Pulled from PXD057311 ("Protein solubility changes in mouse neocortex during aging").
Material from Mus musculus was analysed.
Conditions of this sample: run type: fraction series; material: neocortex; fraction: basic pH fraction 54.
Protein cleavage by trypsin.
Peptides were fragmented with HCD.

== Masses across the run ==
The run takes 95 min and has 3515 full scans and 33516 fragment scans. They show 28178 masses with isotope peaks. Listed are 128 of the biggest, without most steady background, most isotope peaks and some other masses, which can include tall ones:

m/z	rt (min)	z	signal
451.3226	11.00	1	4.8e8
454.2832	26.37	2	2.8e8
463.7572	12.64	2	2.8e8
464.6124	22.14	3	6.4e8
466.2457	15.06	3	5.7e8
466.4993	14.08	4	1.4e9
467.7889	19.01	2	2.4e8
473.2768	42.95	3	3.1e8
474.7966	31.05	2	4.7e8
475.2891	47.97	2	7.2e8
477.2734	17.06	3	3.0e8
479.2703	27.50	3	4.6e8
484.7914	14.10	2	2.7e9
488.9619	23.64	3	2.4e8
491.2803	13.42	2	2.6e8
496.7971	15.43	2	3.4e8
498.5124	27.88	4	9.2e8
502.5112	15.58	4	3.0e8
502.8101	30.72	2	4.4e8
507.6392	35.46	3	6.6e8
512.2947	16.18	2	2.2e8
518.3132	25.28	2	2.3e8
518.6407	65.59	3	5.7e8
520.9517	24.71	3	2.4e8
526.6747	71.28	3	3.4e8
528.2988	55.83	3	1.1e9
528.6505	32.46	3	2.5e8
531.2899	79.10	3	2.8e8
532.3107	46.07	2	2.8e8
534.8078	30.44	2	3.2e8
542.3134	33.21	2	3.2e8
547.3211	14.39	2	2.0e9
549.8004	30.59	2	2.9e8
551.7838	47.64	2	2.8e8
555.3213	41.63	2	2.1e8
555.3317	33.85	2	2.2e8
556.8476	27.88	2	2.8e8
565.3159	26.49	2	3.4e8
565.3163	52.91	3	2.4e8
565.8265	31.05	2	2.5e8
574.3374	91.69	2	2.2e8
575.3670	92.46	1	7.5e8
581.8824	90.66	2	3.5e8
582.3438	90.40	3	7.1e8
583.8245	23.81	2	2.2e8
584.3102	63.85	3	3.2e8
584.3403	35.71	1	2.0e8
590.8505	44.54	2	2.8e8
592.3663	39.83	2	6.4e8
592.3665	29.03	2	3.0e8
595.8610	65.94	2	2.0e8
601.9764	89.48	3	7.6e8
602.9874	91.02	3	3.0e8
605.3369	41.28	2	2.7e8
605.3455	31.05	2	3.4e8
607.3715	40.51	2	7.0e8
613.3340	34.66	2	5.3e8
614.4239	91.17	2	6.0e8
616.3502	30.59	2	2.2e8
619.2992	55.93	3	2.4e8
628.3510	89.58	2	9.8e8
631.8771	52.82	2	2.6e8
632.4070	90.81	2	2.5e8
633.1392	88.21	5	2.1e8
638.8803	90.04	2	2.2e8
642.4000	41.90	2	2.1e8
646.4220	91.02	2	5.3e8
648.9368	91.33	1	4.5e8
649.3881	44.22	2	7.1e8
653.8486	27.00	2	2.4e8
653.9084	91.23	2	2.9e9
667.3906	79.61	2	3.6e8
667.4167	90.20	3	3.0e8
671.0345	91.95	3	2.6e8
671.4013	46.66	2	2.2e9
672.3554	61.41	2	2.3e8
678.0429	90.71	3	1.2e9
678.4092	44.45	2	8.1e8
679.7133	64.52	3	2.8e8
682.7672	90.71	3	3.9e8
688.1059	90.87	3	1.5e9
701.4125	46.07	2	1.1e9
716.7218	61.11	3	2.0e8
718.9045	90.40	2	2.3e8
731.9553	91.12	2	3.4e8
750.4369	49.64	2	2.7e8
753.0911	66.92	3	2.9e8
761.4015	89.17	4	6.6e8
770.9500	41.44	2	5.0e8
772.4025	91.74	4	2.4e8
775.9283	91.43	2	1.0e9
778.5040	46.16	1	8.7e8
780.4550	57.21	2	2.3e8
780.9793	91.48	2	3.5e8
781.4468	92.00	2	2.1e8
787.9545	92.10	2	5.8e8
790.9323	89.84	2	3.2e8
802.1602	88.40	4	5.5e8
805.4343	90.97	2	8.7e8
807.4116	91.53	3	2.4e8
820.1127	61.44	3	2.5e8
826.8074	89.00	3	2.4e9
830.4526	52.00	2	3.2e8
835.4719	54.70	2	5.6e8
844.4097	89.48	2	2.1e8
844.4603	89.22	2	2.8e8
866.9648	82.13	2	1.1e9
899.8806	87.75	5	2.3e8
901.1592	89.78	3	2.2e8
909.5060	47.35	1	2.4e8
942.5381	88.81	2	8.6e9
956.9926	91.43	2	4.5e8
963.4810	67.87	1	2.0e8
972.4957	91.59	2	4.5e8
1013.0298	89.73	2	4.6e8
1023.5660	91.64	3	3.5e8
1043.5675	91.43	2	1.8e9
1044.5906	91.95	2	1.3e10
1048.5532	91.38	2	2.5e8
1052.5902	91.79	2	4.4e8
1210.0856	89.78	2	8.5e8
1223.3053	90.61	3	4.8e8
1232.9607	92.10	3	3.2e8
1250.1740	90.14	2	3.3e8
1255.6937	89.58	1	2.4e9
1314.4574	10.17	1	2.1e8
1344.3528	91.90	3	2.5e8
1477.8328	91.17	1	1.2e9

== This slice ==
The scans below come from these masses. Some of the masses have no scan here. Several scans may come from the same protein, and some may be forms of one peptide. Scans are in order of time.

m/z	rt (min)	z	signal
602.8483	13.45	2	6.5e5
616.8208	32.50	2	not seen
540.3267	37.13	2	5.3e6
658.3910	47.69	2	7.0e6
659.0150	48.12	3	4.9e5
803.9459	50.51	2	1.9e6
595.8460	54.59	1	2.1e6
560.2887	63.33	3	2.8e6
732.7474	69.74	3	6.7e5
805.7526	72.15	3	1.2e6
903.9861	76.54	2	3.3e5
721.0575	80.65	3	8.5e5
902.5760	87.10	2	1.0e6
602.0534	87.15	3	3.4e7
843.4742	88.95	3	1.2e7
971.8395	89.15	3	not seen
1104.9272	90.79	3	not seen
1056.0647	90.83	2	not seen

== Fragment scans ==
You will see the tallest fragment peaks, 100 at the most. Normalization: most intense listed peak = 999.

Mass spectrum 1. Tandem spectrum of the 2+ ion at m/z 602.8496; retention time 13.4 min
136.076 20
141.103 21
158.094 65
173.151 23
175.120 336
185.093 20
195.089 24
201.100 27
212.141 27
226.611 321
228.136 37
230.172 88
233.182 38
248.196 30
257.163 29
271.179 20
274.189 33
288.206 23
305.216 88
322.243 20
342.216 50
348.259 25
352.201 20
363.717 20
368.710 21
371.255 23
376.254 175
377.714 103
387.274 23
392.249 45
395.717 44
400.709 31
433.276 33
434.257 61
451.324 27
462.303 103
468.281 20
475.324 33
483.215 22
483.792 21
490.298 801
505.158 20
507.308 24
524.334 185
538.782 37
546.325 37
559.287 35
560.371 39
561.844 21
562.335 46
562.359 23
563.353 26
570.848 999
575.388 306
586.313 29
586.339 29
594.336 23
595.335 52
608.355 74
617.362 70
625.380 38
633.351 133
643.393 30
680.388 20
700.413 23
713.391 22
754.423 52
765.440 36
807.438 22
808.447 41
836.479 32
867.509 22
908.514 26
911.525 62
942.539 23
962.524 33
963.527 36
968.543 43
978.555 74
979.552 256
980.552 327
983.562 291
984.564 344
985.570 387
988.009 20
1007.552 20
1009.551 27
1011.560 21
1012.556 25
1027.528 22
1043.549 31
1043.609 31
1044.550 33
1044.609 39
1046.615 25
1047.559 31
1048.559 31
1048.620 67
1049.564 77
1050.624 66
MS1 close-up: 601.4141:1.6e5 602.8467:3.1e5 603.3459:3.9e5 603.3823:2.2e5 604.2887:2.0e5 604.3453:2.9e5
Annotation: 175.120 (y(1)), 274.189 (y(2)), 387.274 (y(3)), 524.334 (y(4)), 625.380 (y(5)), 376.254 (b(1)), 433.276 (b(2)), 158.094 (y(1)-NH3), 257.163 (y(2)-NH3), 507.308 (y(4)-NH3), 608.355 (y(5)-NH3), 765.440 (y(7)-CH4SO), 617.362 (b(4)-CH4SO), 754.423 (b(5)-CH4SO), 400.709 (b(5)-H2O^2), 867.509 (b(6)-CH4SO), 1012.556 (b(7)-H2O), 348.259 (a(1)), 570.848 (precursor-CH4SO^2), 594.336 (precursor-NH3^2), 305.216 (intact tag)
Suggested sequence: (tmtpro)-AGM(ox)THIVR [0.90]
Protein: Large ribosomal subunit protein uL3 (Rpl3, P27659)

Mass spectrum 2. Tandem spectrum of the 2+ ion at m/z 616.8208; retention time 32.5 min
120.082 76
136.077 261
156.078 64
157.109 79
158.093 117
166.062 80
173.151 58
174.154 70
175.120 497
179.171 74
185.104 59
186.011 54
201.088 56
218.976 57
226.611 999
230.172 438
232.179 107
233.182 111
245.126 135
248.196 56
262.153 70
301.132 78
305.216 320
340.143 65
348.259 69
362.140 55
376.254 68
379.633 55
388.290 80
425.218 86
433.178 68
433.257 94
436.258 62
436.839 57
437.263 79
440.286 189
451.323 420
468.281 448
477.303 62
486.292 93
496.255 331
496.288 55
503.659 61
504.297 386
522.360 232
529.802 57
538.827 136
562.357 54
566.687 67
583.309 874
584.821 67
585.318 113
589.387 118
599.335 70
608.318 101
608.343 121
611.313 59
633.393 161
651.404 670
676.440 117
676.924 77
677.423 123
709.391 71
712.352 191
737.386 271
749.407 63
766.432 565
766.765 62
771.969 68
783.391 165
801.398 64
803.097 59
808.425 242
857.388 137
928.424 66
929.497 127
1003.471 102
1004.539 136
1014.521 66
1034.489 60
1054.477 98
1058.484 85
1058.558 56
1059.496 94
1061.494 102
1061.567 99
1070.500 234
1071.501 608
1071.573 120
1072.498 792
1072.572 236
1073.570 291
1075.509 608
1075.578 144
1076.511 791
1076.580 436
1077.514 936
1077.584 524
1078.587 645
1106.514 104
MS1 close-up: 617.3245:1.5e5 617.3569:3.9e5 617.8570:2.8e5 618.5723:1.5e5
Annotation: 175.120 (y(1)), 262.153 (y(2)), 425.218 (y(3)), 496.255 (y(4)), 857.388 (y(7)), 376.254 (b(1)), 477.303 (b(2)), 608.343 (b(3)), 737.386 (b(4)), 808.425 (b(5)), 157.109 (y(1)-H2O), 158.093 (y(1)-NH3), 245.126 (y(2)-NH3), 348.259 (a(1)), 709.391 (a(4)), 136.077 (imm. Y), 305.216 (intact tag)
Suggested sequence: (tmtpro)-ATMEAYSR [0.90]
Protein: Annexin A7 (Anxa7, Q07076)

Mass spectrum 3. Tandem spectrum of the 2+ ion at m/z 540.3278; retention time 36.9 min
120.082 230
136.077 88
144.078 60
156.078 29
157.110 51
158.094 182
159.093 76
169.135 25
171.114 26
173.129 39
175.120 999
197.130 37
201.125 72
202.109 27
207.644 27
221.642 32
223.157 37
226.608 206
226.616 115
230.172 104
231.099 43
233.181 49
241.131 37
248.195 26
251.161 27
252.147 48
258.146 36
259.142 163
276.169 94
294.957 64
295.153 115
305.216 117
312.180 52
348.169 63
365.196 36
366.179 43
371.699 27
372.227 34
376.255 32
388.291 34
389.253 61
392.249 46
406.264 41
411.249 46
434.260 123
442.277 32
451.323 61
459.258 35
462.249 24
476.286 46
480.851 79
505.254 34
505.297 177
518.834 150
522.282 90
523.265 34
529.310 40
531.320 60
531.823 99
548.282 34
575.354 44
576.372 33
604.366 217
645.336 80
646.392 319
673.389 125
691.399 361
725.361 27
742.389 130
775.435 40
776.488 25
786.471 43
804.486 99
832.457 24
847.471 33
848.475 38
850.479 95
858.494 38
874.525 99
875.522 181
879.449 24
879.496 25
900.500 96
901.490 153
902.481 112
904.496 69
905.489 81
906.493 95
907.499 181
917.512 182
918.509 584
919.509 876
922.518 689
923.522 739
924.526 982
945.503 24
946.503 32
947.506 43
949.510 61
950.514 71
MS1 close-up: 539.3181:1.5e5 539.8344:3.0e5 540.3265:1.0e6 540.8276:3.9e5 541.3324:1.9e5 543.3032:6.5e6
Annotation: 175.120 (y(1)), 276.169 (y(2)), 389.253 (y(3)), 476.286 (y(4)), 575.354 (y(5)), 646.392 (y(6)), 434.260 (b(1)), 505.297 (b(2)), 604.366 (b(3)), 691.399 (b(4)), 804.486 (b(5)), 157.110 (y(1)-H2O), 158.094 (y(1)-NH3), 259.142 (y(2)-NH3), 372.227 (y(3)-NH3), 459.258 (y(4)-NH3), 673.389 (b(4)-H2O), 786.471 (b(5)-H2O), 406.264 (a(1)), 576.372 (a(3)), 776.488 (a(5)), 531.320 (precursor-H2O^2), 258.146 (int AVS), 305.216 (intact tag)
Suggested sequence: (tmtpro)-EAVSLTR [0.99]
Protein: MKIAA4127 protein (Bltp3a, Q570Z6)

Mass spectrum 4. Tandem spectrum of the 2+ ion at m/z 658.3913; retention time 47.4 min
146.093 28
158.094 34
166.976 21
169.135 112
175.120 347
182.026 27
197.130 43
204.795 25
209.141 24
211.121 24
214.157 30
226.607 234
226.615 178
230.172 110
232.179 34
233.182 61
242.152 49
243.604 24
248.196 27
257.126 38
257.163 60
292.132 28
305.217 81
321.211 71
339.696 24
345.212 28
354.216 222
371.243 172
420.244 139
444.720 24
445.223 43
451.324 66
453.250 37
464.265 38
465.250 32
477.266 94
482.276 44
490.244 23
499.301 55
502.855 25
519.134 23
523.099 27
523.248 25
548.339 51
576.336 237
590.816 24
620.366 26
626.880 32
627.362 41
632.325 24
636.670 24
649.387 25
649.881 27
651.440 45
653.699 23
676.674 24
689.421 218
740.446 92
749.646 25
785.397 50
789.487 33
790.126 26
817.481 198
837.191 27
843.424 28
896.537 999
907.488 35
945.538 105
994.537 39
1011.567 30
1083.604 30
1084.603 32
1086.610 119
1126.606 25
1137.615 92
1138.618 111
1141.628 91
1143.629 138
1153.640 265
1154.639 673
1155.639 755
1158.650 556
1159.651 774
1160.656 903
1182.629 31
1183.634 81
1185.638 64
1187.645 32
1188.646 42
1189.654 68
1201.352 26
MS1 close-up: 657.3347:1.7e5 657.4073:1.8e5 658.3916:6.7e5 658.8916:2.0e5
Annotation: 175.120 (y(1)), 371.243 (y(3)), 499.301 (y(4)), 627.362 (y(5)), 740.446 (y(6)), 896.537 (y(8)), 420.244 (b(1)), 477.266 (b(2)), 576.336 (b(3)), 689.421 (b(4)), 817.481 (b(5)), 945.538 (b(6)), 158.094 (y(1)-NH3), 257.163 (y(2)-NH3), 354.216 (y(3)-NH3), 482.276 (y(4)-NH3), 548.339 (a(3)), 789.487 (a(5)), 649.387 (precursor-H2O^2), 649.881 (precursor-NH3^2), 453.250 (int QQPV), 305.217 (intact tag)
Suggested sequence: (tmtpro)-DGVLQQPVR [0.99]
Protein: Elongator complex protein 2 (Elp2, Q91WG4)

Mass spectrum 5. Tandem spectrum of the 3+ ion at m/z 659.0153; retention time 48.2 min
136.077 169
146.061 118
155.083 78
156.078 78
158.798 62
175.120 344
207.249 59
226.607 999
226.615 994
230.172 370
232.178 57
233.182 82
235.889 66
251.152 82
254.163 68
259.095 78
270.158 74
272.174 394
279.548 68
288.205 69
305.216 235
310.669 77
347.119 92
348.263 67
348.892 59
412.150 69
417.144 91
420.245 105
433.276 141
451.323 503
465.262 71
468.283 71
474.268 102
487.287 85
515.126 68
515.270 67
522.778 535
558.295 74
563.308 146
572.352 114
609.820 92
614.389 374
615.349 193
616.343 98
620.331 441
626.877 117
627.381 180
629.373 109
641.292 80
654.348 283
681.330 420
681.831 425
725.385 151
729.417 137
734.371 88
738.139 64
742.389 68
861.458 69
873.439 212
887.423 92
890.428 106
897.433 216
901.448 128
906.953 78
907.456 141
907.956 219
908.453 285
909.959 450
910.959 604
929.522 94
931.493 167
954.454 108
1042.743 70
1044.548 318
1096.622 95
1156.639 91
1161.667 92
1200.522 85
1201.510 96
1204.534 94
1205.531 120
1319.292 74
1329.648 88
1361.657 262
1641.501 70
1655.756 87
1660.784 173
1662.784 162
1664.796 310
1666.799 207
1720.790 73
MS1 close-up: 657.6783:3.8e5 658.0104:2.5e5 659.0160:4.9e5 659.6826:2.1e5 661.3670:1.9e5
Annotation: 451.323 (y(1)), 614.389 (y(2)), 729.417 (y(3)), 931.493 (y(5)), 1329.648 (y(9)), 433.276 (b(1)), 929.522 (b(6)), 465.262 (b(6)^2), 1044.548 (b(7)), 522.778 (b(7)^2), 558.295 (b(8)^2), 1361.657 (b(10)), 681.330 (b(10)^2), 572.352 (b(2)-NH3), 629.373 (b(3)-NH3), 136.077 (imm. Y), 305.216 (intact tag), 681.831 (b(10)^2 M+1)
Suggested sequence: (tmtpro)-QRGPGEDAMDYK(tmtpro) [0.99]
Protein: RAC-beta serine/threonine-protein kinase (Akt2, Q60823)

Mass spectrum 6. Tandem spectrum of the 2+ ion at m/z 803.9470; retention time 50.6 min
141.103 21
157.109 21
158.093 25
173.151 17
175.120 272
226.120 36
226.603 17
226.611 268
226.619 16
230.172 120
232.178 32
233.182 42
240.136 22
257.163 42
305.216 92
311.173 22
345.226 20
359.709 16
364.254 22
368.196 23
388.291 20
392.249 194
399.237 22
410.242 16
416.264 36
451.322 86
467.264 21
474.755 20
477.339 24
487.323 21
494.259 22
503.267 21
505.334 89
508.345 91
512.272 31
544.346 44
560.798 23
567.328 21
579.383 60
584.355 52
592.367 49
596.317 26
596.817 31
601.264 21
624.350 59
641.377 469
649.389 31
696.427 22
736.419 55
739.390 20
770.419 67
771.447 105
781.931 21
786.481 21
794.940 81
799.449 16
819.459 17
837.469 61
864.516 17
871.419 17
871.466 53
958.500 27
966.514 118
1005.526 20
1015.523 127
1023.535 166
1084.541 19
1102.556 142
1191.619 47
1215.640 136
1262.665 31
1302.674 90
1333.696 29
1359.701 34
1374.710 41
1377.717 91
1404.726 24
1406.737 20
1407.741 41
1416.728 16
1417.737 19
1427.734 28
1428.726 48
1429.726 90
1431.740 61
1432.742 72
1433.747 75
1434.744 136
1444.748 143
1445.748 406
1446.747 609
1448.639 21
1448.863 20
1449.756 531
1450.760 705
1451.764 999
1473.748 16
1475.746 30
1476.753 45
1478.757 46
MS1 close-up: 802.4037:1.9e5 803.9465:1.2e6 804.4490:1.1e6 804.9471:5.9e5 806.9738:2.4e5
Annotation: 175.120 (y(1)), 345.226 (y(3)), 416.264 (y(4)), 584.355 (y(6)), 641.377 (y(7)), 770.419 (y(8)), 871.466 (y(9)), 958.500 (y(10)), 1015.523 (y(11)), 1102.556 (y(12)), 1215.640 (y(13)), 392.249 (b(1)), 505.334 (b(2)), 592.367 (b(3)), 649.389 (b(4)), 736.419 (b(5)), 837.469 (b(6)), 966.514 (b(7)), 1023.535 (b(8)), 1191.619 (b(10)), 1262.665 (b(11)), 1333.696 (b(12)), 157.109 (y(1)-H2O), 158.093 (y(1)-NH3), 257.163 (y(2)-NH3), 399.237 (y(4)-NH3), 567.328 (y(6)-NH3), 624.350 (y(7)-NH3), 1084.541 (y(12)-H2O), 487.323 (b(2)-H2O), 819.459 (b(6)-H2O), 1005.526 (b(8)-H2O), 364.254 (a(1)), 477.339 (a(2)), 794.940 (precursor-H2O^2), 226.120 (int GPA), 240.136 (int PAA), 311.173 (int PAAA), 410.242 (int PAAAV), 305.216 (intact tag)
Suggested sequence: (tmtpro)-SLSGSTEGPAAAVR [0.99]
Protein: MKIAA4127 protein (Bltp3a, Q570Z6)

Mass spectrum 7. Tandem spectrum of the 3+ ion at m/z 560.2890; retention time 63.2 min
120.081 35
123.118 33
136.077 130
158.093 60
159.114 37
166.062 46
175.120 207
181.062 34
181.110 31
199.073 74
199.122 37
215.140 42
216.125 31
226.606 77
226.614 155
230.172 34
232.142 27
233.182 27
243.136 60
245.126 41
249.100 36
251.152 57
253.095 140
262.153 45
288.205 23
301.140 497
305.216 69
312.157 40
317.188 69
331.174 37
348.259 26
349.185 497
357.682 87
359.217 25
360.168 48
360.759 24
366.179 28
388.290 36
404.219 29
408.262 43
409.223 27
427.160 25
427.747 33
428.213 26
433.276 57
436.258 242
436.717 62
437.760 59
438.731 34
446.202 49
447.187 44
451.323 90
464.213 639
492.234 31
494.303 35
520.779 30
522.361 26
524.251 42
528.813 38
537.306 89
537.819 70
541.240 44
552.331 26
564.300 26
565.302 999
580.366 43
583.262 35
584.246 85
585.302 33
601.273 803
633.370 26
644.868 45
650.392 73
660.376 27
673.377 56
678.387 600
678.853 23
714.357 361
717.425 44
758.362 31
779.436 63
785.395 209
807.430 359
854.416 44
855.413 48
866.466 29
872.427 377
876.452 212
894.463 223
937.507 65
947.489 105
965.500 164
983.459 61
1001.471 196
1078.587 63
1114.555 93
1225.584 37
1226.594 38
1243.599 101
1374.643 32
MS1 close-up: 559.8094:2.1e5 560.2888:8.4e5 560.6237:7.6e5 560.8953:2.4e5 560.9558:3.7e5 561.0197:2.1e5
Annotation: 175.120 (y(1)), 262.153 (y(2)), 349.185 (y(3)), 464.213 (y(4)), 601.273 (y(5)), 301.140 (y(5)^2), 714.357 (y(6)), 357.682 (y(6)^2), 785.395 (y(7)), 872.427 (y(8)), 436.717 (y(8)^2), 1001.471 (y(9)), 1114.555 (y(10)), 1243.599 (y(11)), 436.258 (b(1)), 565.302 (b(2)), 678.387 (b(3)), 807.430 (b(4)), 894.463 (b(5)), 965.500 (b(6)), 1078.587 (b(7)), 158.093 (y(1)-NH3), 245.126 (y(2)-NH3), 331.174 (y(3)-H2O), 446.202 (y(4)-H2O), 447.187 (y(4)-NH3), 583.262 (y(5)-H2O), 584.246 (y(5)-NH3), 854.416 (y(8)-H2O), 983.459 (y(9)-H2O), 492.234 (y(9)-H2O^2), 1225.584 (y(11)-H2O), 660.376 (b(3)-H2O), 876.452 (b(5)-H2O), 947.489 (b(6)-H2O), 408.262 (a(1)), 537.306 (a(2)), 650.392 (a(3)), 779.436 (a(4)), 866.466 (a(5)), 937.507 (a(6)), 215.140 (int EL-CO), 243.136 (int EL), 251.152 (int LH), 253.095 (int HD), 366.179 (int LHD), 409.223 (int SALH), 427.160 (int HDSS), 305.216 (intact tag), 855.413 (y(8)-H2O M+1), 1226.594 (y(11)-H2O M+1)
Suggested sequence: (tmtpro)-MELESALHDSSR [0.99]
Protein: Glypican-1 (Gpc1, Q9QZF2)

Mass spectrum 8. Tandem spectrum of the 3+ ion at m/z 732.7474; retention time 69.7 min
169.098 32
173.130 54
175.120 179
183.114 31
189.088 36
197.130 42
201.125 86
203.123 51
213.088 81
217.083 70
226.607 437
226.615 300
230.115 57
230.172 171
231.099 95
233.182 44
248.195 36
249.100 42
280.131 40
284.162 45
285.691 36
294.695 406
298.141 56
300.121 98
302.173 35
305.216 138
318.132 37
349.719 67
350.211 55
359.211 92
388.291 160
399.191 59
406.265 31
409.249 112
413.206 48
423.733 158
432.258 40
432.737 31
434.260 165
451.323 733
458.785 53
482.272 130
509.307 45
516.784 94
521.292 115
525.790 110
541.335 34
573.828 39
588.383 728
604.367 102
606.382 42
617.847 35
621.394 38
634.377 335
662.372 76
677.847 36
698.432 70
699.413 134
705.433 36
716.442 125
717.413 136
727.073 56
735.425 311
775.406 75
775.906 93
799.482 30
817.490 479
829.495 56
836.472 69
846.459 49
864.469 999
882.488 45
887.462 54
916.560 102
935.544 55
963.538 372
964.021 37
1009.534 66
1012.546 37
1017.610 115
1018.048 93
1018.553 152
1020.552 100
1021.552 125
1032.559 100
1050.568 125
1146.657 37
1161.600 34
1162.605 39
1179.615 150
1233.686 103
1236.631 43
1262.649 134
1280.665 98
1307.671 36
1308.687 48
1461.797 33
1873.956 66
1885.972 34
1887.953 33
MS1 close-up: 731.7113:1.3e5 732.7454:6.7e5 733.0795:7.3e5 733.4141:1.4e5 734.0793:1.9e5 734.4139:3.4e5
Annotation: 451.323 (y(1)), 588.383 (y(2)), 294.695 (y(2)^2), 716.442 (y(3)), 817.490 (y(4)), 409.249 (y(4)^2), 916.560 (y(5)), 458.785 (y(5)^2), 1017.610 (y(6)), 509.307 (y(6)^2), 1146.657 (y(7)), 573.828 (y(7)^2), 1233.686 (y(8)), 1461.797 (y(10)), 434.260 (b(1)), 521.292 (b(2)), 634.377 (b(3)), 735.425 (b(4)), 864.469 (b(5)), 963.538 (b(6)), 1050.568 (b(7)), 1179.615 (b(8)), 1280.665 (b(9)), 698.432 (y(3)-H2O), 699.413 (y(3)-NH3), 350.211 (y(3)-NH3^2), 799.482 (y(4)-H2O), 717.413 (b(4)-H2O), 846.459 (b(5)-H2O), 1032.559 (b(7)-H2O), 1161.600 (b(8)-H2O), 1262.649 (b(9)-H2O), 406.265 (a(1)), 606.382 (a(3)), 836.472 (a(5)), 935.544 (a(6)), 727.073 (precursor-NH3^3), 173.130 (int SL-CO), 183.114 (int SL-H2O), 189.088 (int SE-CO), 201.125 (int SL), 213.088 (int TE-H2O), 217.083 (int SE), 230.115 (int TQ), 231.099 (int TE), 284.162 (int SLT-H2O), 300.121 (int SET-H2O), 302.173 (int SLT), 318.132 (int SET), 305.216 (intact tag), 1162.605 (b(8)-H2O M+1)
Suggested sequence: (tmtpro)-ESLTEVSETVTQHK(tmtpro) [0.99]
Protein: Reticulon-4 (Rtn4, Q99P72)

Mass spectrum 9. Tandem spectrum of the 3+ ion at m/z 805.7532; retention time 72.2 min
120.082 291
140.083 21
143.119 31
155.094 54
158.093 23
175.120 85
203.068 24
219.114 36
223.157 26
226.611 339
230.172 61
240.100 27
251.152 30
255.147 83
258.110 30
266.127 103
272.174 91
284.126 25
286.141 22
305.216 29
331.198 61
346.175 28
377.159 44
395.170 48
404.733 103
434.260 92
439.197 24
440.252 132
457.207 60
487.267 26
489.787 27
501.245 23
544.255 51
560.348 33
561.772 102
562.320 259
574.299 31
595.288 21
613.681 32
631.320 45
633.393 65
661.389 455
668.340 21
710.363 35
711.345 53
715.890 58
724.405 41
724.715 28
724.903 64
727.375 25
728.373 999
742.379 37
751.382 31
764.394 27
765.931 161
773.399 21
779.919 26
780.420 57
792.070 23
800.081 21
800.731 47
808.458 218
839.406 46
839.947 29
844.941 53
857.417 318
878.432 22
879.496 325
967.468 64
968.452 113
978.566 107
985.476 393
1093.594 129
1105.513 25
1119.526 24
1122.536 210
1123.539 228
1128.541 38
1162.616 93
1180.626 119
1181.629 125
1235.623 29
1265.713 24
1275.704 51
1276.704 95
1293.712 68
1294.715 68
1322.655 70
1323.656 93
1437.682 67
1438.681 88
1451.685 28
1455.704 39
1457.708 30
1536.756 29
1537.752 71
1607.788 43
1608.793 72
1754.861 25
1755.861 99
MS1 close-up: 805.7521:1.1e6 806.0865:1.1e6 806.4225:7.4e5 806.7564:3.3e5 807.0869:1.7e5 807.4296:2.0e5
Annotation: 175.120 (y(1)), 272.174 (y(2)), 487.267 (y(4)), 574.299 (y(5)), 631.320 (y(6)), 728.373 (y(7)), 857.417 (y(8)), 985.476 (y(9)), 1122.536 (y(10)), 561.772 (y(10)^2), 1235.623 (y(11)), 1322.655 (y(12)), 1437.682 (y(13)), 1536.756 (y(14)), 1607.788 (y(15)), 1754.861 (y(16)), 434.260 (b(1)), 562.320 (b(2)), 661.389 (b(3)), 808.458 (b(4)), 879.496 (b(5)), 978.566 (b(6)), 1093.594 (b(7)), 1180.626 (b(8)), 1293.712 (b(9)), 715.890 (b(10)^2), 779.919 (b(11)^2), 158.093 (y(1)-NH3), 255.147 (y(2)-NH3), 710.363 (y(7)-H2O), 711.345 (y(7)-NH3), 839.406 (y(8)-H2O), 967.468 (y(9)-H2O), 968.452 (y(9)-NH3), 1105.513 (y(10)-NH3), 1162.616 (b(8)-H2O), 1275.704 (b(9)-H2O), 633.393 (a(3)), 1265.713 (a(9)), 800.081 (precursor-NH3^3), 203.068 (int DS), 219.114 (int FA), 223.157 (int LH-CO), 240.100 (int QE-H2O), 251.152 (int LH), 258.110 (int QE), 266.127 (int HQ), 284.126 (int EPG), 286.141 (int AVD), 377.159 (int HQE-H2O), 395.170 (int HQE), 457.207 (int PGSSQ), 120.082 (imm. F), 305.216 (intact tag), 1123.539 (y(10) M+1), 1181.629 (b(8) M+1), 1294.715 (b(9) M+1), 1323.656 (y(12) M+1), 1438.681 (y(13) M+1), 1608.793 (y(15) M+1)
Suggested sequence: (tmtpro)-EQVFAVDSLHQEPGSSQPR [0.99]
Protein: DNA polymerase subunit gamma-2 (Polg2, Q9QZM2)

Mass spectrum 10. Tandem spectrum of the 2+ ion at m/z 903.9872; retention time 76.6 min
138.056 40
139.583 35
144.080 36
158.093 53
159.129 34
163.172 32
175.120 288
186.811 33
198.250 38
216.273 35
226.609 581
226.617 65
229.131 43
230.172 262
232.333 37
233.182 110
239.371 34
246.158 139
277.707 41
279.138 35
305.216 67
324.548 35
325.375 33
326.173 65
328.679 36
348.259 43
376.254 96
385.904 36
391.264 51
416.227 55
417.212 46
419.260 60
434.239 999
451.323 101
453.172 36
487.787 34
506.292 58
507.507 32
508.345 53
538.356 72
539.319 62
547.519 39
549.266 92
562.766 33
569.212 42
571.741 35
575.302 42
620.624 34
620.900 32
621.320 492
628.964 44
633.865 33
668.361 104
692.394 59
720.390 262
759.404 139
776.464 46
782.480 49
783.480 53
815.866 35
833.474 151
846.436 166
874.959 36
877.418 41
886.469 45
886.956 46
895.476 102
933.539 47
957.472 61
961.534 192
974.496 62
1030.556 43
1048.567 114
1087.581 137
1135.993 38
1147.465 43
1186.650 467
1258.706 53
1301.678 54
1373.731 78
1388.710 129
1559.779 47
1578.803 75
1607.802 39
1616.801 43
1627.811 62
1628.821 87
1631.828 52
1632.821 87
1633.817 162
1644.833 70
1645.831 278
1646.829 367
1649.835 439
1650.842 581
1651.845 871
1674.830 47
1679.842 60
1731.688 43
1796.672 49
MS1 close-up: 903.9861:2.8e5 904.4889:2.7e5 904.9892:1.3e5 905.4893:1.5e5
Annotation: 175.120 (y(1)), 246.158 (y(2)), 434.239 (y(4)), 549.266 (y(5)), 759.404 (y(7)), 846.436 (y(8)), 974.496 (y(9)), 1087.581 (y(10)), 1186.650 (y(11)), 1301.678 (y(12)), 1388.710 (y(13)), 419.260 (b(1)), 506.292 (b(2)), 621.320 (b(3)), 720.390 (b(4)), 833.474 (b(5)), 961.534 (b(6)), 1048.567 (b(7)), 1258.706 (b(9)), 1373.731 (b(10)), 158.093 (y(1)-NH3), 229.131 (y(2)-NH3), 416.227 (y(4)-H2O), 417.212 (y(4)-NH3), 957.472 (y(9)-NH3), 1030.556 (b(7)-H2O), 391.264 (a(1)), 692.394 (a(4)), 933.539 (a(6)), 895.476 (precursor-NH3^2), 326.173 (int PLD), 305.216 (intact tag)
Suggested sequence: (tmtpro)-NSDVLQSPLDSTAR [0.99]
Protein: Procollagen galactosyltransferase 1 (Colgalt1, Q8K297)

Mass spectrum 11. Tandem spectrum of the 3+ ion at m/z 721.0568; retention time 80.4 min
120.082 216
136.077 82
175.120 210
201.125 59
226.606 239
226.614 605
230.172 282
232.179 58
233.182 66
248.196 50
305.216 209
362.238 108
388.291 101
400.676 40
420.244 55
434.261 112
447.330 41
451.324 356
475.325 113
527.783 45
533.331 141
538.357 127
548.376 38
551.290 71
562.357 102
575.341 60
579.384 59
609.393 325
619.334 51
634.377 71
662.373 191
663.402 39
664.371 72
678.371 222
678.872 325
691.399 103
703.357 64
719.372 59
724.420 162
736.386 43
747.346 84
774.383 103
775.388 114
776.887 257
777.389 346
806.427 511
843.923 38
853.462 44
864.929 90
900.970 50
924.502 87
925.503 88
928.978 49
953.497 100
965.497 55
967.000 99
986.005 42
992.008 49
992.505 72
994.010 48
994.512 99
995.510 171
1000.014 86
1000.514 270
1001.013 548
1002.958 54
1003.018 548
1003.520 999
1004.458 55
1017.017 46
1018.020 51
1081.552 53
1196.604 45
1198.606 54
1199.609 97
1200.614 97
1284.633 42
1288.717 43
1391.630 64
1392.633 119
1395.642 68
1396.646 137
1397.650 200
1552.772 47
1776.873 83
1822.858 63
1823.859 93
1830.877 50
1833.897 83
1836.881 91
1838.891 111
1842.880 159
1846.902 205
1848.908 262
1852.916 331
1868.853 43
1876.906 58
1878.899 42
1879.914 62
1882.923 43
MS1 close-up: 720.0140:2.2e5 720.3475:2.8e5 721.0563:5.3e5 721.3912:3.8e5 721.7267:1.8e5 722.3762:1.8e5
Annotation: 451.324 (y(1)), 538.357 (y(2)), 609.393 (y(3)), 724.420 (y(4)), 853.462 (y(5)), 924.502 (y(6)), 678.371 (y(9)^2), 843.923 (y(12)^2), 362.238 (b(1)), 475.325 (b(2)), 562.357 (b(3)), 691.399 (b(4)), 806.427 (b(5)), 953.497 (b(6)), 1081.552 (b(7)), 619.334 (b(8)^2), 719.372 (b(10)^2), 1552.772 (b(11)), 776.887 (b(11)^2), 447.330 (a(2)), 663.402 (a(4)), 925.503 (a(6)), 120.082 (imm. F), 305.216 (intact tag), 678.872 (y(9)^2 M+1), 777.389 (b(11)^2 M+1)
Suggested sequence: (tmtpro)-GLSEDFQRAEDASK(tmtpro) [0.99]
Protein: Neurochondrin (Ncdn, Q9Z0E0)

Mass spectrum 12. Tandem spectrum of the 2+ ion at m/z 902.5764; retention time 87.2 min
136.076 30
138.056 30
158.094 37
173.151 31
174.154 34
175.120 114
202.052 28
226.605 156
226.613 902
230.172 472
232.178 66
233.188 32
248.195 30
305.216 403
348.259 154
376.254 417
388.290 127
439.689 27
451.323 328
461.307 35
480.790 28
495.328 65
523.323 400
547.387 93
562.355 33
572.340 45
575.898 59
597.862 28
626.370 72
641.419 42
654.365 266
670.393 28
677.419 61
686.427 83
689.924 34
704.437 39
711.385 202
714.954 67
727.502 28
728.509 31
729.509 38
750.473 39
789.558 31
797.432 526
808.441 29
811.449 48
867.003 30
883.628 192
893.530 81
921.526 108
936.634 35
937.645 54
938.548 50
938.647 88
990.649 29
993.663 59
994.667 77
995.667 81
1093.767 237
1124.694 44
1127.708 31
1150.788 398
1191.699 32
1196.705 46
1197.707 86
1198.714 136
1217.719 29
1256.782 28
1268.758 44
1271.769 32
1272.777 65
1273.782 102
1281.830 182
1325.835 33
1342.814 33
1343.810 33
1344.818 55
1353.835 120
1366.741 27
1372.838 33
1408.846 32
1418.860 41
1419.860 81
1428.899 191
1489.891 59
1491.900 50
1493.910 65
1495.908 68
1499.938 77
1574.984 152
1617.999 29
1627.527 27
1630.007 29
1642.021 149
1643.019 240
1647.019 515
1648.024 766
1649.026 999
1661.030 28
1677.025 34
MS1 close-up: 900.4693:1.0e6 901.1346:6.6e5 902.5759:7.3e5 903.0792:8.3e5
Annotation: 451.323 (y(1)), 883.628 (y(2)), 1093.767 (y(4)), 547.387 (y(4)^2), 1150.788 (y(5)), 575.898 (y(5)^2), 1281.830 (y(6)), 641.419 (y(6)^2), 1428.899 (y(7)), 714.954 (y(7)^2), 376.254 (b(1)), 523.323 (b(2)), 654.365 (b(3)), 711.385 (b(4)), 808.441 (b(5)), 921.526 (b(6)), 1353.835 (b(7)), 677.419 (b(7)^2), 348.259 (a(1)), 495.328 (a(2)), 626.370 (a(3)), 893.530 (a(6)), 1325.835 (a(7)), 305.216 (intact tag)
Suggested sequence: (tmtpro)-AFMGPLK(tmtpro)K(tmtpro) [0.99]
Protein: Large ribosomal subunit protein uL3 (Rpl3, P27659)

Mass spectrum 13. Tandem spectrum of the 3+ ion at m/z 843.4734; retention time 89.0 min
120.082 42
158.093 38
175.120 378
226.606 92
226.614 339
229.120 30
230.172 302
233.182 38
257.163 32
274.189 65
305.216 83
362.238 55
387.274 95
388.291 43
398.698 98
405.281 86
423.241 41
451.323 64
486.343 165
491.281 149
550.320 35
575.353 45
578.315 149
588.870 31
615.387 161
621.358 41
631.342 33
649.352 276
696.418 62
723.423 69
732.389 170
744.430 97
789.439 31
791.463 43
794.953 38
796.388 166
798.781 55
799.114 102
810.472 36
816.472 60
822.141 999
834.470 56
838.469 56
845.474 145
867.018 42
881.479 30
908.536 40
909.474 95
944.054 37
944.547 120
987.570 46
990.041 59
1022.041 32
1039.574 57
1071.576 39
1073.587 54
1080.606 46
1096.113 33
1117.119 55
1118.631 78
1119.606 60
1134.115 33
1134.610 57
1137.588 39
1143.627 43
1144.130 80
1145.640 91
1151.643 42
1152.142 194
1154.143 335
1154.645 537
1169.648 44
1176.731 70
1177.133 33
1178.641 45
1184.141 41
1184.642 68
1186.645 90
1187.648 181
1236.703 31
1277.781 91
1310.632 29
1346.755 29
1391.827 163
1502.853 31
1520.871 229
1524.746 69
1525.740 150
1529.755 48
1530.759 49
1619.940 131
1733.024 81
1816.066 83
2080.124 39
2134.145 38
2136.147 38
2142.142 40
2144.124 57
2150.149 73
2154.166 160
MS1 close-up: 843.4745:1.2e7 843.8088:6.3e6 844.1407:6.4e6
Annotation: 175.120 (y(1)), 274.189 (y(2)), 387.274 (y(3)), 486.343 (y(4)), 615.387 (y(5)), 744.430 (y(6)), 1176.731 (y(7)), 588.870 (y(7)^2), 1277.781 (y(8)), 1391.827 (y(9)), 696.418 (y(9)^2), 1520.871 (y(10)), 1619.940 (y(11)), 810.472 (y(11)^2), 1733.024 (y(12)), 867.018 (y(12)^2), 362.238 (b(1)), 491.281 (b(2)), 578.315 (b(3)), 649.352 (b(4)), 796.388 (b(5)), 909.474 (b(6)), 1137.588 (b(8)), 1022.041 (b(13)^2), 2142.142 (b(14)), 1071.576 (b(14)^2), 158.093 (y(1)-NH3), 257.163 (y(2)-NH3), 1502.853 (y(10)-H2O), 1816.066 (y(13)-CH4SO), 2150.149 (y(16)-NH3), 631.342 (b(4)-H2O), 732.389 (b(5)-CH4SO), 845.474 (b(6)-CH4SO), 944.547 (b(7)-CH4SO), 1073.587 (b(8)-CH4SO), 1119.606 (b(15)-NH3^2), 550.320 (a(3)), 621.358 (a(4)), 881.479 (a(6)), 822.141 (precursor-CH4SO^3), 305.216 (intact tag)
Suggested sequence: (tmtpro)-GESAM(ox)LVENTK(tmtpro)EEVIVR [0.99]
Protein: Reticulon-4 (Rtn4, Q99P72)

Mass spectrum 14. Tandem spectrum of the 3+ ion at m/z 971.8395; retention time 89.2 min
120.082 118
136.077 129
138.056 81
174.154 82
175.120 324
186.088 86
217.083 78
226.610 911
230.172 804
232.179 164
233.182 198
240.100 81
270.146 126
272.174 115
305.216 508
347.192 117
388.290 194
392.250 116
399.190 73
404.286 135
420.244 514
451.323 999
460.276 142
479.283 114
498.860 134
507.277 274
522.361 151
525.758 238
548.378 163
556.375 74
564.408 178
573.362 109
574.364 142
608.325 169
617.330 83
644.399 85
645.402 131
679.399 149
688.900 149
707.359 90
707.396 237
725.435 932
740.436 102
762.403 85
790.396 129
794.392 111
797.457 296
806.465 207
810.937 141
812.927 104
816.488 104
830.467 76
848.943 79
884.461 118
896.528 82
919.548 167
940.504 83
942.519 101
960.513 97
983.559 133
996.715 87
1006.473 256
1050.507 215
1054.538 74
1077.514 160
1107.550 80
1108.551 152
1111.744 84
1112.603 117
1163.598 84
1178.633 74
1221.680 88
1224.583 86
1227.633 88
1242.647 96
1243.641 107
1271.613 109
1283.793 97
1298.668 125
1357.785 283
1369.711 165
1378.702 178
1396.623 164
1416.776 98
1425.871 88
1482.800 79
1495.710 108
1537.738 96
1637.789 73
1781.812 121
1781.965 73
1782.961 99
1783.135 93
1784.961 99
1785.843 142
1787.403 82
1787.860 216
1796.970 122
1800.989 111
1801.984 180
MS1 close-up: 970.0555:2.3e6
Annotation: 451.323 (y(1)), 816.488 (y(4)), 688.900 (y(8)^2), 810.937 (y(10)^2), 1054.538 (y(15)^2), 392.250 (b(1)), 479.283 (b(2)), 608.325 (b(3)), 707.396 (b(4)), 806.465 (b(5)), 919.548 (b(6)), 1178.633 (b(9)), 1537.738 (b(12)), 679.399 (a(4)), 136.077 (imm. Y), 305.216 (intact tag)
Suggested sequence: (tmtpro)-SSEVVLSGDDEDYQRIYTTK(tmtpro) [0.90]
Protein: AHNAK nucleoprotein (Ahnak, E9Q616)

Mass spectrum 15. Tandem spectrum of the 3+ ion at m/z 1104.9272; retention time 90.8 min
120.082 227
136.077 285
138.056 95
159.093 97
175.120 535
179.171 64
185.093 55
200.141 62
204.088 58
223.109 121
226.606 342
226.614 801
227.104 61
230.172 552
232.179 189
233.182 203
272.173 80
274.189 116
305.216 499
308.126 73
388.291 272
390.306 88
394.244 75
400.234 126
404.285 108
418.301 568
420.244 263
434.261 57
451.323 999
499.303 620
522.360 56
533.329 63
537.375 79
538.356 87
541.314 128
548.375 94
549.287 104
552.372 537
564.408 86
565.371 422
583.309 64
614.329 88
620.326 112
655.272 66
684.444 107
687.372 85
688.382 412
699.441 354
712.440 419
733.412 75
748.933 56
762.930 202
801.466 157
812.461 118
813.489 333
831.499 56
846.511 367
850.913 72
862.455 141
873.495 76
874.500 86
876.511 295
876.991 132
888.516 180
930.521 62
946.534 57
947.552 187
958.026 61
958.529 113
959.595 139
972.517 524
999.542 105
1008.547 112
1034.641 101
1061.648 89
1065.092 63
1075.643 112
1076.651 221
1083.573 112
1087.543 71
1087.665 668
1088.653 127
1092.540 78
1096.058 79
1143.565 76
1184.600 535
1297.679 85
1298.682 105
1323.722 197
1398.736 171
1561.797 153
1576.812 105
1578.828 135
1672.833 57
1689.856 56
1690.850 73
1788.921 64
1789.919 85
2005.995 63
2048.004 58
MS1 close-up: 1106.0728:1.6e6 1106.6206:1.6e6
Annotation: 175.120 (y(1)), 400.234 (y(4)), 499.303 (y(5)), 614.329 (y(6)), 972.517 (y(10)), 1087.543 (y(11)), 1184.600 (y(12)), 1297.679 (y(13)), 1398.736 (y(14)), 1561.797 (y(15)), 1689.856 (y(16)), 1788.921 (y(17)), 420.244 (b(1)), 549.287 (b(2)), 620.326 (b(3)), 733.412 (b(4)), 862.455 (b(5)), 1092.540 (b(7)), 762.930 (b(8)^2), 812.461 (b(9)^2), 958.026 (b(11)^2), 1008.547 (b(12)^2), 1065.092 (b(13)^2), 1672.833 (y(16)-NH3), 999.542 (b(12)-H2O^2), 136.077 (imm. Y), 305.216 (intact tag), 958.529 (b(11)^2 M+1), 1298.682 (y(13) M+1), 1690.850 (y(16) M+1), 1789.919 (y(17) M+1)
Suggested sequence: (tmtpro)-DEALETEK(tmtpro)VQYTLPDGSTLDVGPAR [0.99]
Protein: Beta-centractin (Actr1b, Q8R5C5)

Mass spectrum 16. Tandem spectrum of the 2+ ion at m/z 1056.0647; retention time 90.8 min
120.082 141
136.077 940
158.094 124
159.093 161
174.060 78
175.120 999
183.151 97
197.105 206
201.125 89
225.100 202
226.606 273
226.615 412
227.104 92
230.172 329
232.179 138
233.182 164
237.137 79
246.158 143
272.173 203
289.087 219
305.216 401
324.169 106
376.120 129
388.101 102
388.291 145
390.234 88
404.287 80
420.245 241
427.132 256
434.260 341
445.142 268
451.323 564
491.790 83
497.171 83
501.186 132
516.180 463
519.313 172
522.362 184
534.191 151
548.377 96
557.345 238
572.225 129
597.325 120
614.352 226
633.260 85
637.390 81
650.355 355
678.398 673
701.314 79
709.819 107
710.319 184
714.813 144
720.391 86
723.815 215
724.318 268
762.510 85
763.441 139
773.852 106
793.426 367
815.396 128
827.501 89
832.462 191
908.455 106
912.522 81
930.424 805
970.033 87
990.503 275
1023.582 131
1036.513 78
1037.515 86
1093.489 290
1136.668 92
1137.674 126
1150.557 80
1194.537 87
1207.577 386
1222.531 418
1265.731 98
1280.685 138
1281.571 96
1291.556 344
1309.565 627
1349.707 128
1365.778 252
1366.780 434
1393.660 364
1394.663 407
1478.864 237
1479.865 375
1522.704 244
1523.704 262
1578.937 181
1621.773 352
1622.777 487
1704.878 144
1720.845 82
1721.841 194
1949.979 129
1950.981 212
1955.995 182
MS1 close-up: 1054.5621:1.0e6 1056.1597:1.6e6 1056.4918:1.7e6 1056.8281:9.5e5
Annotation: 175.120 (y(1)), 246.158 (y(2)), 1023.582 (y(6)), 1136.668 (y(7)), 1365.778 (y(9)), 1478.864 (y(10)), 174.060 (b(1)), 289.087 (b(2)), 376.120 (b(3)), 534.191 (b(5)), 633.260 (b(6)), 158.094 (y(1)-NH3), 445.142 (b(4)-H2O), 516.180 (b(5)-H2O), 305.216 (intact tag), 1137.674 (y(7) M+1), 1479.865 (y(10) M+1)
Suggested sequence: (ac)-MDSSAVITQISK(tmtpro)EEAR [0.99]
Protein: Carboxy-terminal domain RNA polymerase II polypeptide A small phosphatase 1 (Ctdsp1, P58466)

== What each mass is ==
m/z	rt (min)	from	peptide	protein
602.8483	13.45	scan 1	(tmtpro)-AGM(ox)THIVR	Rpl3
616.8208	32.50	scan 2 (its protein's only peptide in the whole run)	(tmtpro)-ATMEAYSR	Anxa7 (rests on one peptide)
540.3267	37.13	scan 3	(tmtpro)-EAVSLTR	Bltp3a
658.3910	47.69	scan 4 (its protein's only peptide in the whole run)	(tmtpro)-DGVLQQPVR	Elp2 (rests on one peptide)
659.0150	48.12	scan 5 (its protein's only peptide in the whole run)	(tmtpro)-QRGPGEDAMDYK(tmtpro)	Akt2 (rests on one peptide)
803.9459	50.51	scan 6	(tmtpro)-SLSGSTEGPAAAVR	Bltp3a
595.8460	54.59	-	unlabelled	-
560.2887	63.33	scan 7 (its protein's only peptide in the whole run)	(tmtpro)-MELESALHDSSR	Gpc1 (rests on one peptide)
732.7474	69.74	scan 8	(tmtpro)-ESLTEVSETVTQHK(tmtpro)	Rtn4
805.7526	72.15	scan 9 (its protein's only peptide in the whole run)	(tmtpro)-EQVFAVDSLHQEPGSSQPR	Polg2 (rests on one peptide)
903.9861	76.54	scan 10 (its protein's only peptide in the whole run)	(tmtpro)-NSDVLQSPLDSTAR	Colgalt1 (rests on one peptide)
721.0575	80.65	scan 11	(tmtpro)-GLSEDFQRAEDASK(tmtpro)	Ncdn
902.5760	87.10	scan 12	(tmtpro)-AFMGPLK(tmtpro)K(tmtpro)	Rpl3
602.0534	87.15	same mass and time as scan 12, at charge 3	(tmtpro)-AFMGPLK(tmtpro)K(tmtpro)	Rpl3
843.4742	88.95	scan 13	(tmtpro)-GESAM(ox)LVENTK(tmtpro)EEVIVR	Rtn4
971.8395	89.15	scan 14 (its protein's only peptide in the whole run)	(tmtpro)-SSEVVLSGDDEDYQRIYTTK(tmtpro)	Ahnak (rests on one peptide)
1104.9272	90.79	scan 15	(tmtpro)-DEALETEK(tmtpro)VQYTLPDGSTLDVGPAR	Actr1b
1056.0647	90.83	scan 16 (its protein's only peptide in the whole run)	(ac)-MDSSAVITQISK(tmtpro)EEAR	Ctdsp1 (rests on one peptide)

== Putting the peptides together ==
- Scans 1 and 12: 2 peptides of Large ribosomal subunit protein uL3 (Rpl3, P27659). These scans cover residues 51-58 and 387-394 of its 403 residues.
- Scans 3 and 6: 2 peptides of MKIAA4127 protein (Bltp3a, Q570Z6). These scans cover residues 855-868 and 1115-1121 of its 1510 residues.
- Scans 8 and 13: 2 peptides of Reticulon-4 (Rtn4, Q99P72). These scans cover residues 294-310 and 747-760 of its 1162 residues.